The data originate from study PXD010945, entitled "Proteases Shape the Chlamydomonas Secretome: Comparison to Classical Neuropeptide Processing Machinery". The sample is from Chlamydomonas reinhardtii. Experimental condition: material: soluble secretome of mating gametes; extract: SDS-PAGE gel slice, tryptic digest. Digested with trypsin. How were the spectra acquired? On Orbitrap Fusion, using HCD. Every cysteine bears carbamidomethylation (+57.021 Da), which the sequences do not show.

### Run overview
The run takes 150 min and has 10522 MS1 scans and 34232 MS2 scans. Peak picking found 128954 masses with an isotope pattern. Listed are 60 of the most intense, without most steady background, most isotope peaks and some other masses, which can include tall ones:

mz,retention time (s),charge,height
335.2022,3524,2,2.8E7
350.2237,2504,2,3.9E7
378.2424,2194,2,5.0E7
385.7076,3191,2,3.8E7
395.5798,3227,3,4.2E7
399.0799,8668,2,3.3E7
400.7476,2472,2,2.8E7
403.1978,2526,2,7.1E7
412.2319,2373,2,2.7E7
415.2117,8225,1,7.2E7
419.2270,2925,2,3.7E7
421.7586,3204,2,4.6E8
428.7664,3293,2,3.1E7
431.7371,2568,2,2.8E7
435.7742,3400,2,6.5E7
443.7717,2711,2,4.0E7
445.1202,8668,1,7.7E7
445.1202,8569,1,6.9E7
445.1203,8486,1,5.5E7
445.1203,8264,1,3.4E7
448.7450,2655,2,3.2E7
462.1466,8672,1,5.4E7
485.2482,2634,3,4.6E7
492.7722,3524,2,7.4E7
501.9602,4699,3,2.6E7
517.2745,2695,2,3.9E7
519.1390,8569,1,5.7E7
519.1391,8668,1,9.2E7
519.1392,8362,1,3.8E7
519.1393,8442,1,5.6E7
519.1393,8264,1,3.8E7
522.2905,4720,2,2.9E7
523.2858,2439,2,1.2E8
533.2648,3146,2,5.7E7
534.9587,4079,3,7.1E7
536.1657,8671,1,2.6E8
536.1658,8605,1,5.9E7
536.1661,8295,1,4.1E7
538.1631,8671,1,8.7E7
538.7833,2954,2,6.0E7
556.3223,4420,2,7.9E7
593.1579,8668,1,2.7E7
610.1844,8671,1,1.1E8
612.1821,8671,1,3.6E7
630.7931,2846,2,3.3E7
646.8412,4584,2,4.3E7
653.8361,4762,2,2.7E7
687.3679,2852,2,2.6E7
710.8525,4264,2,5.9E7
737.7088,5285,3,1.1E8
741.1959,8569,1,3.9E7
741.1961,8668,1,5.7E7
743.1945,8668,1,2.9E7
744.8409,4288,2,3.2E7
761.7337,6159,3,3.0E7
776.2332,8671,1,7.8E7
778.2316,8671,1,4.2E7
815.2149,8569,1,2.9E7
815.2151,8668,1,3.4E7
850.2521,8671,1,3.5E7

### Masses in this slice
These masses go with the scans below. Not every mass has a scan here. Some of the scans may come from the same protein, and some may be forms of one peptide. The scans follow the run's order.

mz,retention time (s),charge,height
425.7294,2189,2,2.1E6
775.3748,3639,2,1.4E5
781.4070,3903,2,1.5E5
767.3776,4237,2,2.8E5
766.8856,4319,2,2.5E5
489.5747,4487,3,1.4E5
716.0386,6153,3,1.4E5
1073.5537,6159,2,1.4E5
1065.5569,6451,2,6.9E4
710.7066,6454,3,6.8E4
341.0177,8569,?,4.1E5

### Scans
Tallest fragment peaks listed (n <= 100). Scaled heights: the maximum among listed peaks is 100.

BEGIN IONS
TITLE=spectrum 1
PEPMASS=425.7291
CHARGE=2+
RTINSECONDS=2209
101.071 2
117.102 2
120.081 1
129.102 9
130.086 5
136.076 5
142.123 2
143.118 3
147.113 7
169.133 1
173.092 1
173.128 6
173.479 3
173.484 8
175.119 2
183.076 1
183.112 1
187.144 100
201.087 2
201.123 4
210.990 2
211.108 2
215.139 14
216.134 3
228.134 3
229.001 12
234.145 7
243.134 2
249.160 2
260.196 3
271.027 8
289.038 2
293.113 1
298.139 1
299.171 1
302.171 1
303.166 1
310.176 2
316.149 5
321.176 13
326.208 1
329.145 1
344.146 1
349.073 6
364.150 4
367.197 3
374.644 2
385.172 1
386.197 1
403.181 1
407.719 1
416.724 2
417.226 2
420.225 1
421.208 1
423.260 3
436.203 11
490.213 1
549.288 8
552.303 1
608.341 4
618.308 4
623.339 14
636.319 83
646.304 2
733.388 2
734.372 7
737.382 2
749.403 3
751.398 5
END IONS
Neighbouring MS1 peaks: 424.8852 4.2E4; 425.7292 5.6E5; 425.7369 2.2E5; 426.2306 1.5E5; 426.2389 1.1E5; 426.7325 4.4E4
Likeliest peptide: TLSLDSSK
Assignment confidence: very strong
Alternatives: n/a
Source protein: dihydropyrimidine dehydrogenase (NADP(+)) (CHLRE_13g578750v5, A0A2K3D064)
Peak identities: 147.11 y1, 234.15 y2, 321.18 y3, 436.20 y4, 549.29 y5, 636.32 y6, 749.40 y7, 215.14 b2, 302.17 b3, 129.10 y1-H2O, 130.09 y1-NH3, 216.13 y2-H2O, 303.17 y3-H2O, 618.31 y6-H2O, 187.14 a2, 416.72 precursor-H2O++, 173.13 LS-CO internal, 183.11 LS-H2O internal, 201.12 LS internal, 298.14 SLD-H2O internal, 316.15 SLD internal, 403.18 SLDS internal
Apparently also in the isolation window: VQAEYLK/2 at m/z 425.74, with 228.13 b2, 260.20 y2, 299.17 b3, 423.26 y3, 552.30 y4, 623.34 y5, 751.40 y6

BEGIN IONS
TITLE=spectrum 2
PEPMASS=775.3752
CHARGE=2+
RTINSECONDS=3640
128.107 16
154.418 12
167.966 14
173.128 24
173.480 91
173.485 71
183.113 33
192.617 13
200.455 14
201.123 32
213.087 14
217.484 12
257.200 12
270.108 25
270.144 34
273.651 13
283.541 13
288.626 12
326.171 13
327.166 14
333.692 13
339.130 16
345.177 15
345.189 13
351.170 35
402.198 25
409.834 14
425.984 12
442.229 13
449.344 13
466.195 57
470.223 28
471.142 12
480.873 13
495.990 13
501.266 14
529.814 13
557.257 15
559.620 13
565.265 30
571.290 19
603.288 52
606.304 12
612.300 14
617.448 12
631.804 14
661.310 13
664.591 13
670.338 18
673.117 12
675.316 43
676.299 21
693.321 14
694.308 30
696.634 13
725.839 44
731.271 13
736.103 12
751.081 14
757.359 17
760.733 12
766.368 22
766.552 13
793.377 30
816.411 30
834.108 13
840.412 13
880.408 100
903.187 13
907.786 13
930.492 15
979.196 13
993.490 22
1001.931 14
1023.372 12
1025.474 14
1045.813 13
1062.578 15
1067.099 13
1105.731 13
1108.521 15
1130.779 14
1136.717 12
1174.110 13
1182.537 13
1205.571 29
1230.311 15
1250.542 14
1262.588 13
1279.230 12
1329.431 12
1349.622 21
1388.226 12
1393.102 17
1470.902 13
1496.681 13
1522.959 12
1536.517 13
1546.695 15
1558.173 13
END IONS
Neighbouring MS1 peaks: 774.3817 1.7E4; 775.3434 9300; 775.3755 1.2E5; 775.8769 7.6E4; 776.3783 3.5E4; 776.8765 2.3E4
Likeliest peptide: VTSGPDLSVEVN[Deamidated]GM[Oxidation]K
Assignment confidence: very strong
Alternatives: n/a
Source protein: dihydropyrimidine dehydrogenase (NADP(+)) (CHLRE_13g578750v5, A0A2K3D064)
Peak identities: 351.17 y3, 466.20 y4, 565.27 y5, 694.31 y6, 793.38 y7, 880.41 y8, 993.49 y9, 1108.52 y10, 1205.57 y11, 603.29 y11++, 1262.59 y12, 631.80 y12++, 1349.62 y13, 675.32 y13++, 725.84 y14++, 201.12 b2, 345.18 b4, 442.23 b5, 557.26 b6, 670.34 b7, 402.20 y4-CH4SO, 501.27 y5-CH4SO, 676.30 y6-H2O, 816.41 y8-CH4SO, 571.29 y11-CH4SO++, 183.11 b2-H2O, 270.14 b3-H2O, 327.17 b4-H2O, 173.13 a2, 766.37 precursor-H2O++, 213.09 PD internal, 270.11 GPD internal, 326.17 PDL internal

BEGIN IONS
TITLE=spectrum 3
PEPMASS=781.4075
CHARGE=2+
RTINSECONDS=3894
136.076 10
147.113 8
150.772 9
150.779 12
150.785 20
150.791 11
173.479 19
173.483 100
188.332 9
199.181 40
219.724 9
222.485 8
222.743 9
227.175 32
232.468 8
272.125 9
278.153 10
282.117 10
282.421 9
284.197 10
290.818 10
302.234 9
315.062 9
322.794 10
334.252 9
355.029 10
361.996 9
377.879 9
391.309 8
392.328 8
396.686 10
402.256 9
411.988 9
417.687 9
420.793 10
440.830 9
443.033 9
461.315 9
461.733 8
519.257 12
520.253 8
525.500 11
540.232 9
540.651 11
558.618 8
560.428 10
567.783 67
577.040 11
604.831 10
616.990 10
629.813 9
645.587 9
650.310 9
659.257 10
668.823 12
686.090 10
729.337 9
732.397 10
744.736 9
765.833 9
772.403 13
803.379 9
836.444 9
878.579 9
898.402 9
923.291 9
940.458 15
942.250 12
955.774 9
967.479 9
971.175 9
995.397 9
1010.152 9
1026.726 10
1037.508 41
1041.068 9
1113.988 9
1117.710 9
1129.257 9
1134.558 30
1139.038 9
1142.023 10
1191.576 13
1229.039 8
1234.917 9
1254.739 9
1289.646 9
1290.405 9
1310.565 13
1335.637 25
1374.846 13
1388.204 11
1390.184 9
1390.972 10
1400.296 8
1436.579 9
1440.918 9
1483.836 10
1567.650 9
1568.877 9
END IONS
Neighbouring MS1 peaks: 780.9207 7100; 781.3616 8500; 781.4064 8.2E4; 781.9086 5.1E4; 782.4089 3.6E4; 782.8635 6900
Likeliest peptide: IIGSGPPGTNYQVMK
Assignment confidence: very strong
Alternatives: n/a
Source protein: dihydropyrimidine dehydrogenase (NADP(+)) (CHLRE_13g578750v5, A0A2K3D064)
Peak identities: 147.11 y1, 278.15 y2, 940.46 y8, 1037.51 y9, 519.26 y9++, 1134.56 y10, 567.78 y10++, 1191.58 y11, 1335.64 y13, 227.18 b2, 284.20 b3, 199.18 a2, 772.40 precursor-H2O++, 136.08 Imm-Y

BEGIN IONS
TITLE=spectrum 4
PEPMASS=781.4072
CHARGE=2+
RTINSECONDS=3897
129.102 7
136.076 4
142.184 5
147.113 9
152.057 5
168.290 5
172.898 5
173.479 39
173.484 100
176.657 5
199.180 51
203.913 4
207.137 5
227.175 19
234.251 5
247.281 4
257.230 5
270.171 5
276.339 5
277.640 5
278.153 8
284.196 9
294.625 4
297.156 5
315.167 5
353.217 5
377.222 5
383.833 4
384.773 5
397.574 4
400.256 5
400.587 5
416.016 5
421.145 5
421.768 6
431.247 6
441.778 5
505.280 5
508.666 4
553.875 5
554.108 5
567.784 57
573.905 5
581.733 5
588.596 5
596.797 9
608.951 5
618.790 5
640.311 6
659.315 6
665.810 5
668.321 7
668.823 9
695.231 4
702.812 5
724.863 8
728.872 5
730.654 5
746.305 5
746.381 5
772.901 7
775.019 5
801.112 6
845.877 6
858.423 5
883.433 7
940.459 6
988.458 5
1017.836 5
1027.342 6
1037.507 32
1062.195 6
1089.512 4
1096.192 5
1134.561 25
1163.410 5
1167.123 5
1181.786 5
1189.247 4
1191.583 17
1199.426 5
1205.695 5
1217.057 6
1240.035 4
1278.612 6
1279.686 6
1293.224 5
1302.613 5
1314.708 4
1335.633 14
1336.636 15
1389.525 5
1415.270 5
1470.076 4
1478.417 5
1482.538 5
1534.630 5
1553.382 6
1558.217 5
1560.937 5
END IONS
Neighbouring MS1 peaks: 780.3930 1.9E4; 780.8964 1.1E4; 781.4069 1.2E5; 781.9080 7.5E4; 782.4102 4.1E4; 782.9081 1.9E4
The same precursor as scan 3 and at about the same time. Shared peaks include that scan's y1, y2, y8, y9, y10, y10++, y11 and y13.
Likeliest peptide: IIGSGPPGTNYQVMK
Assignment confidence: very strong
Alternatives: n/a
Source protein: dihydropyrimidine dehydrogenase (NADP(+)) (CHLRE_13g578750v5, A0A2K3D064)
Peak identities: 147.11 y1, 278.15 y2, 377.22 y3, 505.28 y4, 883.43 y7, 940.46 y8, 1037.51 y9, 1134.56 y10, 567.78 y10++, 1191.58 y11, 1278.61 y12, 1335.63 y13, 668.32 y13++, 724.86 y14++, 227.18 b2, 284.20 b3, 129.10 y1-H2O, 659.32 y13-H2O++, 353.22 b4-H2O, 199.18 a2, 315.17 IGSG internal, 136.08 Imm-Y, 668.82 y13++ isotope, 1336.64 y13 isotope

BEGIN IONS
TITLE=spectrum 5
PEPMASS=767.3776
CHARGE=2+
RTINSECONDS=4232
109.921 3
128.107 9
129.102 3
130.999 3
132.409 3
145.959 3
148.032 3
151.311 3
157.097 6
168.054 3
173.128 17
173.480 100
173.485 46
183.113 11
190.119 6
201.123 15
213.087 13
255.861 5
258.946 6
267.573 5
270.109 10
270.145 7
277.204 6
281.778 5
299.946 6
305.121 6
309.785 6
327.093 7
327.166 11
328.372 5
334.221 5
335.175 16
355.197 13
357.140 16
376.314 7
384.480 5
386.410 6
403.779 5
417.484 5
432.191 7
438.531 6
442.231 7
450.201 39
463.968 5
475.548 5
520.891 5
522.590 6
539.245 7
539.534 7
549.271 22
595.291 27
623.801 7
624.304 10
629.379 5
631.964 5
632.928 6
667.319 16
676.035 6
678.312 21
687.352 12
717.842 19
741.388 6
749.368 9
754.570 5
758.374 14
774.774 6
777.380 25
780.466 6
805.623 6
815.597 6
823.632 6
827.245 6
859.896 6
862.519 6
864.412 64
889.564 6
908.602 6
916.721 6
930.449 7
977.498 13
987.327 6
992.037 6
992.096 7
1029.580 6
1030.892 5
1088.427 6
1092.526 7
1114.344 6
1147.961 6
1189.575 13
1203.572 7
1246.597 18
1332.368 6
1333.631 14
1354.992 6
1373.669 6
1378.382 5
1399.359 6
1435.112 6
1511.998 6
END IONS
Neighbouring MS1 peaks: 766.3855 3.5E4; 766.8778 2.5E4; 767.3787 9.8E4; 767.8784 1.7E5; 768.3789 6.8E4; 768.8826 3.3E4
Against scan 2, this peptide measures about 16.00 Da lighter. The peaks in common include scan 2's b2 and b5. Moved by the same mass: that scan's y3 to 335.18, y4 to 450.20, y5 to 549.27, y6 to 678.31, y7 to 777.38.
Likeliest peptide: VTSGPDLSVEVN[Deamidated]GMK
Assignment confidence: very strong
Alternatives: n/a
Source protein: dihydropyrimidine dehydrogenase (NADP(+)) (CHLRE_13g578750v5, A0A2K3D064)
Peak identities: 335.18 y3, 450.20 y4, 549.27 y5, 678.31 y6, 777.38 y7, 864.41 y8, 977.50 y9, 1092.53 y10, 1189.58 y11, 595.29 y11++, 1246.60 y12, 623.80 y12++, 1333.63 y13, 667.32 y13++, 717.84 y14++, 201.12 b2, 442.23 b5, 129.10 y1-H2O, 432.19 y4-H2O, 183.11 b2-H2O, 270.15 b3-H2O, 327.17 b4-H2O, 539.25 b6-H2O, 173.13 a2, 758.37 precursor-H2O++, 213.09 PD internal, 270.11 GPD internal, 357.14 SGPD internal, 624.30 y12++ isotope

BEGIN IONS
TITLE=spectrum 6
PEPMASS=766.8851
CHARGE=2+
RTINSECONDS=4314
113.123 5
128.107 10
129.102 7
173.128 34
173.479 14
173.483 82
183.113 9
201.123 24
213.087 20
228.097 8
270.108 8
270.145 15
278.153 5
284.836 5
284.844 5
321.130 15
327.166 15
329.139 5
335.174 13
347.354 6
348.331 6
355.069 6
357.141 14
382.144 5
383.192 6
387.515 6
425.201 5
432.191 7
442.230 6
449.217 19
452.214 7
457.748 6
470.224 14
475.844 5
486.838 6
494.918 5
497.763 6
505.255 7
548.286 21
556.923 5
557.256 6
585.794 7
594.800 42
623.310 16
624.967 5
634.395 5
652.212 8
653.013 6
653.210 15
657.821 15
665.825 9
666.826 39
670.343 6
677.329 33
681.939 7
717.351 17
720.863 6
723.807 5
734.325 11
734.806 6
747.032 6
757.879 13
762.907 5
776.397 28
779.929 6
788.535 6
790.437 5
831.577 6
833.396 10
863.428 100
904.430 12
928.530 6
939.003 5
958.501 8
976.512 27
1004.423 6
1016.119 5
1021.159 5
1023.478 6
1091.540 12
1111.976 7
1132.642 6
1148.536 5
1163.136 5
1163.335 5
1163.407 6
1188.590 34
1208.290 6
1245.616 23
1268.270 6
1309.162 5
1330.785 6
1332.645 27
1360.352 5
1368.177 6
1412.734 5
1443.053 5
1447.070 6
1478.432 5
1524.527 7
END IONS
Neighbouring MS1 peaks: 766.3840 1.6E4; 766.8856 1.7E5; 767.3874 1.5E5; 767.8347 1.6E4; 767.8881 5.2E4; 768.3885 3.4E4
Compared with scan 5, this peptide measures about 0.99 Da lighter. The peaks in common include scan 5's b2, b5 and y3. Shifted by that mass: that scan's y4 to 449.22, y5 to 548.29, y6 to 677.33, y7 to 776.40, y8 to 863.43.
Likeliest peptide: VTSGPDLSVEVNGMK
Assignment confidence: very strong
Alternatives: n/a
Source protein: dihydropyrimidine dehydrogenase (NADP(+)) (CHLRE_13g578750v5, A0A2K3D064)
Peak identities: 278.15 y2, 335.17 y3, 449.22 y4, 548.29 y5, 677.33 y6, 776.40 y7, 863.43 y8, 976.51 y9, 1091.54 y10, 1188.59 y11, 594.80 y11++, 1245.62 y12, 623.31 y12++, 1332.65 y13, 666.83 y13++, 717.35 y14++, 201.12 b2, 442.23 b5, 557.26 b6, 670.34 b7, 129.10 y1-H2O, 432.19 y4-NH3, 958.50 y9-H2O, 585.79 y11-H2O++, 657.82 y13-H2O++, 183.11 b2-H2O, 270.15 b3-H2O, 327.17 b4-H2O, 173.13 a2, 757.88 precursor-H2O++, 213.09 PD internal, 270.11 GPD internal, 357.14 SGPD internal, 383.19 GPDL internal
Apparently also in the isolation window: ISPESLAVGGDAVCR/2 at m/z 765.88, with 505.26 y4, 734.33 y7, 833.40 y8, 904.43 y9

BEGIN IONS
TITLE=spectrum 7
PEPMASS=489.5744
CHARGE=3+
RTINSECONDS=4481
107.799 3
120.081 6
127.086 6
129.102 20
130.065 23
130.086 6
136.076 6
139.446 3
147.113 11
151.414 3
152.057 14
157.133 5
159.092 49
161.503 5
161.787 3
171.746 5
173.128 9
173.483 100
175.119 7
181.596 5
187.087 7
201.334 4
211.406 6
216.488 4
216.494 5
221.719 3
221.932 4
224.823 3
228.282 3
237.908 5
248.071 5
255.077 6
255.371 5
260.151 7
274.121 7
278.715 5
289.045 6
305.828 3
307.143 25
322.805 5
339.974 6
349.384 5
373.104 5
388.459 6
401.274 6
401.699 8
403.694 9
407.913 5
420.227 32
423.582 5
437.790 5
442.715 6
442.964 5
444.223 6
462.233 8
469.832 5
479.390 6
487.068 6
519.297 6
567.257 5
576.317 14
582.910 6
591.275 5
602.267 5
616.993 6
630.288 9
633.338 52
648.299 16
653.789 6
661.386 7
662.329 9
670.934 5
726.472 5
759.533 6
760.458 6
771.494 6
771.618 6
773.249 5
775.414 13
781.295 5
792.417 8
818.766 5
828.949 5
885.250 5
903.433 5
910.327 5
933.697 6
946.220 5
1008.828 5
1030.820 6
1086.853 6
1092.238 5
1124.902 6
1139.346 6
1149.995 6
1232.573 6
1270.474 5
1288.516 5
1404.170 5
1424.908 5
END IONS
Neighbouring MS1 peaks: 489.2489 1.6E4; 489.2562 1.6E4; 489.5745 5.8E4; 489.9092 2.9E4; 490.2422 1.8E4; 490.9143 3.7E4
Likeliest peptide: KAFDEGWGGVICK
Assignment confidence: very strong
Alternatives: n/a
Source protein: dihydropyrimidine dehydrogenase (NADP(+)) (CHLRE_13g578750v5, A0A2K3D064)
Peak identities: 147.11 y1, 307.14 y2, 420.23 y3, 519.30 y4, 260.15 y4++, 576.32 y5, 633.34 y6, 462.23 b4, 591.28 b5, 648.30 b6, 129.10 y1-H2O, 130.09 y1-NH3, 401.70 y7-NH3++, 444.22 b4-H2O, 630.29 b6-H2O, 120.08 Imm-F, 159.09 Imm-W

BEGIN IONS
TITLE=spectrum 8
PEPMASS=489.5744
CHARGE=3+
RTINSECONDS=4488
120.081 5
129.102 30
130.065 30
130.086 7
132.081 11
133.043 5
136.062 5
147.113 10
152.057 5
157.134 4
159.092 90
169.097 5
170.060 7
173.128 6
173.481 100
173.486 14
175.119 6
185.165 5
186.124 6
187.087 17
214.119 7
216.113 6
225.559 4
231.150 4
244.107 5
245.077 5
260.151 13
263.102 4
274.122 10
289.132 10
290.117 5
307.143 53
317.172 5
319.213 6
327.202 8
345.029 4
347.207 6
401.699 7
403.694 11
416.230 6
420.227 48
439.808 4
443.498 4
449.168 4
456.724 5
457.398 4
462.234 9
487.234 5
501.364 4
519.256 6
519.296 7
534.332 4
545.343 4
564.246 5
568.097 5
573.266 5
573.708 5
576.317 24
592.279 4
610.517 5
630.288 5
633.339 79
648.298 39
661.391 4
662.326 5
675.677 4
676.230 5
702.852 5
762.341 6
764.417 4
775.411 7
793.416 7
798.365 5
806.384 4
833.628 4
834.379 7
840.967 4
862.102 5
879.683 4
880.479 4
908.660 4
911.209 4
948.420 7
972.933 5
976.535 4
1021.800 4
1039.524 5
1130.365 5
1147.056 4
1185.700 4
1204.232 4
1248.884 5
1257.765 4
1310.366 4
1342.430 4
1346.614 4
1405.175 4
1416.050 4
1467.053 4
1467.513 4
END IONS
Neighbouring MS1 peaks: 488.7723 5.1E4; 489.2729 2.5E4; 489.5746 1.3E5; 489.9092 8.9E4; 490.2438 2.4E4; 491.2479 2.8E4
Same precursor as scan 7 and at about the same time. Shared peaks include that scan's b6, y1, y2, y3, y4, y4++, y5 and y6.
Likeliest peptide: KAFDEGWGGVICK
Assignment confidence: very strong
Alternatives: n/a
Source protein: dihydropyrimidine dehydrogenase (NADP(+)) (CHLRE_13g578750v5, A0A2K3D064)
Peak identities: 147.11 y1, 307.14 y2, 420.23 y3, 519.30 y4, 260.15 y4++, 576.32 y5, 633.34 y6, 317.17 y6++, 347.21 b3, 462.23 b4, 648.30 b6, 834.38 b7, 948.42 b9, 129.10 y1-H2O, 130.09 y1-NH3, 289.13 y2-H2O, 290.12 y2-NH3, 401.70 y7-NH3++, 573.27 b5-H2O, 630.29 b6-H2O, 319.21 a3, 806.38 a7, 214.12 GGV internal, 216.11 GW-CO internal, 244.11 GW internal, 245.08 DE internal, 263.10 FD internal, 274.12 IC internal, 327.20 GGVI internal, 449.17 FDEG internal, 120.08 Imm-F, 133.04 Imm-C(cam), 159.09 Imm-W

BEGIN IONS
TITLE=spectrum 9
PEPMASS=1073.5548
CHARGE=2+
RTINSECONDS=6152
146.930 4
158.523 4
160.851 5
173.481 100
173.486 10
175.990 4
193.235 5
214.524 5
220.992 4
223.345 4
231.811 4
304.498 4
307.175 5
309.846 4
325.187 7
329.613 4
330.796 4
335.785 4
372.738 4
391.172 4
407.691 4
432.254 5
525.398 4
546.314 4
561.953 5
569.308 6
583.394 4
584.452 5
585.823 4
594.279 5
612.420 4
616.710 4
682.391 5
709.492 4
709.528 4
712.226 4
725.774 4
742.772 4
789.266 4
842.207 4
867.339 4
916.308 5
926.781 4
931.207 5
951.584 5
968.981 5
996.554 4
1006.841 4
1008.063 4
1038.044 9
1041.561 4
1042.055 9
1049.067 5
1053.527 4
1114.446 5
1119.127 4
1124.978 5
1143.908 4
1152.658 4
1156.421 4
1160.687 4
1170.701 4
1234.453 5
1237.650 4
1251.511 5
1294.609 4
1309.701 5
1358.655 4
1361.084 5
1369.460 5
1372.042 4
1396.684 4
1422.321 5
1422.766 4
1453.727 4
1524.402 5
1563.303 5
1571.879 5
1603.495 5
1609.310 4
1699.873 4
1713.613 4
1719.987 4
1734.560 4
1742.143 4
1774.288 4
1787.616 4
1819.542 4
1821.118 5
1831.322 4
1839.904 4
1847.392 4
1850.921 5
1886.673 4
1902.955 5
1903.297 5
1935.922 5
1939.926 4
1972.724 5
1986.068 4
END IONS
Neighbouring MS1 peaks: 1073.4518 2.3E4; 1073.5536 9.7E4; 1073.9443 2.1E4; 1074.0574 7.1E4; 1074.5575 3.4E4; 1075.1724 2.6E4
Likeliest peptide: LPNPFIIGSGPPGTNYQVM[Oxidation]K
Assignment confidence: strong
Alternatives: n/a
Source protein: dihydropyrimidine dehydrogenase (NADP(+)) (CHLRE_13g578750v5, A0A2K3D064)
Peak identities: 1294.61 y12, 325.19 b3, 569.31 b5, 682.39 b6, 996.55 b10, 307.18 b3-H2O, 1041.56 precursor-CH4SO++, 1042.06 precursor-CH4SO++ isotope

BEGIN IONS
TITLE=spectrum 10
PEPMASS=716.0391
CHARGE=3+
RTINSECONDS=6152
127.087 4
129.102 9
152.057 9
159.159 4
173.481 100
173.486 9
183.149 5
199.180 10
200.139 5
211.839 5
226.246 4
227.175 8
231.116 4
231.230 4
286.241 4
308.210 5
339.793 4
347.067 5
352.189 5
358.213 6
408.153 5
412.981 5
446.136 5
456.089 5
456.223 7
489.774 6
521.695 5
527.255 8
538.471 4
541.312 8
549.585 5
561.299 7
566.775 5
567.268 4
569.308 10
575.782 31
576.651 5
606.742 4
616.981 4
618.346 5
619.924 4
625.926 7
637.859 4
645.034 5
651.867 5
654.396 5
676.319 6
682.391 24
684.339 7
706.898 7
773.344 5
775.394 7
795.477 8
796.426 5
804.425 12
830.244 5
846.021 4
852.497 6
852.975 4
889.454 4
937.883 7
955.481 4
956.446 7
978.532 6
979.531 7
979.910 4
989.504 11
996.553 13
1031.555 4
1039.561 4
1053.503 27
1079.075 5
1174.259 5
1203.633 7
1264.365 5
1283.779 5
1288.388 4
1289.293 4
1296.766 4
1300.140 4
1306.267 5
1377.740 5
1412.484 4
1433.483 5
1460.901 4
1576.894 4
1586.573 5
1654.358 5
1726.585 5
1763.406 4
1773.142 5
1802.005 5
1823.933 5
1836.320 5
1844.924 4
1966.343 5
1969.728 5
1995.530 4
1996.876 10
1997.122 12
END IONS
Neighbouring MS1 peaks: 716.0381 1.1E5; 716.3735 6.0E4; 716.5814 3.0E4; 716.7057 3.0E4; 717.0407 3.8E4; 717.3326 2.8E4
Same neutral mass as scan 9, at another charge and at about the same time. The peaks in common include that scan's b5, b6 and b10.
Likeliest peptide: LPNPFIIGSGPPGTNYQVM[Oxidation]K
Assignment confidence: strong
Alternatives: n/a
Source protein: dihydropyrimidine dehydrogenase (NADP(+)) (CHLRE_13g578750v5, A0A2K3D064)
Peak identities: 684.34 y5, 956.45 y8, 1053.50 y9, 527.26 y9++, 575.78 y10++, 676.32 y13++, 569.31 b5, 682.39 b6, 795.48 b7, 852.50 b8, 996.55 b10, 129.10 y1-H2O, 989.50 y9-CH4SO, 566.78 y10-H2O++, 567.27 y10-NH3++, 978.53 b10-H2O, 979.53 b10-NH3, 183.15 a2, 541.31 a5, 654.40 a6, 358.21 PFI internal, 456.22 PNPF internal
Apparently also in the isolation window: ILTANLWSAELAK/2 at m/z 715.41, with 227.18 b2, 618.35 y6, 804.43 y7, 1031.56 y9, 1203.63 y11

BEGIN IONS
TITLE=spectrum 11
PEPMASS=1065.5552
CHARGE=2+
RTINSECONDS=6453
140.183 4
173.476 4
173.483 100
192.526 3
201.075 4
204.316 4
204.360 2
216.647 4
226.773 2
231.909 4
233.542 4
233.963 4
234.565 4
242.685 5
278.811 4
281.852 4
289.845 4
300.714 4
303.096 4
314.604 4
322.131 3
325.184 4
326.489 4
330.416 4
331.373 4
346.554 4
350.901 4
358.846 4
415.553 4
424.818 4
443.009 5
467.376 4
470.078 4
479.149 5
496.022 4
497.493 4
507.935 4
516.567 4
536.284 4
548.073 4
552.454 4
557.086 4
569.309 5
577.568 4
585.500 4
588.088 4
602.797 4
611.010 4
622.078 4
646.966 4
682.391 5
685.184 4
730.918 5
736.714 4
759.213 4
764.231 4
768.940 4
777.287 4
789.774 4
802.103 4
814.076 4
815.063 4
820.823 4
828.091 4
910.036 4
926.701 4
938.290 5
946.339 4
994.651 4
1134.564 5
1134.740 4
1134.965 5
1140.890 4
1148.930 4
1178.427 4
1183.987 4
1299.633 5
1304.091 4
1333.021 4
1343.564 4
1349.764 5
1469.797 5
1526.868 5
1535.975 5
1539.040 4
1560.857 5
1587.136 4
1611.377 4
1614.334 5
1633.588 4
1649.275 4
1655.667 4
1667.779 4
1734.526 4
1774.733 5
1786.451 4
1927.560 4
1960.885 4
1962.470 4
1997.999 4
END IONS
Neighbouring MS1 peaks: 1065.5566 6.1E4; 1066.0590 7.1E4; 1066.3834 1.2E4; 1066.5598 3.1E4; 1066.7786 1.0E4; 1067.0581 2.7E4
Compared with scan 9, the neutral mass is about 16.00 Da lighter. Recurring here: scan 9's b3, b5 and b6.
Likeliest peptide: LPNPFIIGSGPPGTNYQVMK
Assignment confidence: weak
Alternatives: n/a
Source protein: dihydropyrimidine dehydrogenase (NADP(+)) (CHLRE_13g578750v5, A0A2K3D064), if the peptide is right
Peak identities: 1134.56 y10, 325.18 b3, 569.31 b5, 682.39 b6

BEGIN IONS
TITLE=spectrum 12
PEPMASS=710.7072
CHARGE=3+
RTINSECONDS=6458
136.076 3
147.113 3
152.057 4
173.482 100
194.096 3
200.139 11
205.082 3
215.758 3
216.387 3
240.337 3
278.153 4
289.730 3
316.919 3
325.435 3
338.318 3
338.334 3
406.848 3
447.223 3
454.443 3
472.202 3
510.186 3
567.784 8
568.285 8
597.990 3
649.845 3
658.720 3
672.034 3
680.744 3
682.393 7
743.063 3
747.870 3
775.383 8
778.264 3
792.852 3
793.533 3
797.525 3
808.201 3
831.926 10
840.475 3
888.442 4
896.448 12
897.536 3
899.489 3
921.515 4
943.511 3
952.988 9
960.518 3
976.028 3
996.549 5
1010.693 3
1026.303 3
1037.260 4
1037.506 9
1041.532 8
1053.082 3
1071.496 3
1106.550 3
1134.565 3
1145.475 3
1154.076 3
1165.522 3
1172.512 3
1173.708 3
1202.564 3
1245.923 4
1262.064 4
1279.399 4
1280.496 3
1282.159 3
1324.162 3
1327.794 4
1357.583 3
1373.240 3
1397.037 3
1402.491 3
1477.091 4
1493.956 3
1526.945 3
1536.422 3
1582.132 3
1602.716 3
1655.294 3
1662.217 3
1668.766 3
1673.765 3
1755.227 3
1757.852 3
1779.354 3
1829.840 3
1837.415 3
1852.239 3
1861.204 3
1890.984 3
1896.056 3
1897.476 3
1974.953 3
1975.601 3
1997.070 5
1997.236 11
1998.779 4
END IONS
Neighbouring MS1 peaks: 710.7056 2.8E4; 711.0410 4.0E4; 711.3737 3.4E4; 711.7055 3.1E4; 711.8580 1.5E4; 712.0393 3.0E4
Against scan 10, this peptide measures about 16.00 Da lighter. Recurring here: that scan's b6 and b10. Shifted by that mass, divided by the ion's charge: scan 10's y9 to 1037.51, y10++ to 567.78.
Likeliest peptide: LPNPFIIGSGPPGTNYQVMK
Assignment confidence: strong
Alternatives: n/a
Source protein: dihydropyrimidine dehydrogenase (NADP(+)) (CHLRE_13g578750v5, A0A2K3D064)
Peak identities: 147.11 y1, 278.15 y2, 1037.51 y9, 1134.57 y10, 567.78 y10++, 682.39 b6, 996.55 b10, 921.52 b9-H2O, 136.08 Imm-Y, 568.29 y10++ isotope

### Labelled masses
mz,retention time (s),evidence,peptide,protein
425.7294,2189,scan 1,TLSLDSSK,dihydropyrimidine dehydrogenase (NADP(+)) (A0A2K3D064)
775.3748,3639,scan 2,VTSGPDLSVEVN[Deamidated]GM[Oxidation]K,dihydropyrimidine dehydrogenase (NADP(+)) (A0A2K3D064)
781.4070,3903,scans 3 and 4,IIGSGPPGTNYQVMK,dihydropyrimidine dehydrogenase (NADP(+)) (A0A2K3D064)
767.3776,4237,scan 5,VTSGPDLSVEVN[Deamidated]GMK,dihydropyrimidine dehydrogenase (NADP(+)) (A0A2K3D064)
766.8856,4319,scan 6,VTSGPDLSVEVNGMK,dihydropyrimidine dehydrogenase (NADP(+)) (A0A2K3D064)
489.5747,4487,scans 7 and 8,KAFDEGWGGVICK,dihydropyrimidine dehydrogenase (NADP(+)) (A0A2K3D064)
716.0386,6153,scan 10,LPNPFIIGSGPPGTNYQVM[Oxidation]K,dihydropyrimidine dehydrogenase (NADP(+)) (A0A2K3D064)
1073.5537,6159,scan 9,LPNPFIIGSGPPGTNYQVM[Oxidation]K,dihydropyrimidine dehydrogenase (NADP(+)) (A0A2K3D064)
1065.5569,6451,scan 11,LPNPFIIGSGPPGTNYQVMK (uncertain),"dihydropyrimidine dehydrogenase (NADP(+)) (A0A2K3D064), if the peptide is right"
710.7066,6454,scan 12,LPNPFIIGSGPPGTNYQVMK,dihydropyrimidine dehydrogenase (NADP(+)) (A0A2K3D064)
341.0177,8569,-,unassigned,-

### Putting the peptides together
- Scans 1, 2, 3, 4, 5, 6, 7, 8, 9, 10 and 12: 5 peptides of dihydropyrimidine dehydrogenase (NADP(+)) (CHLRE_13g578750v5, A0A2K3D064). These scans cover residues 55-110 of its 431 residues. Scan 11 may belong here too.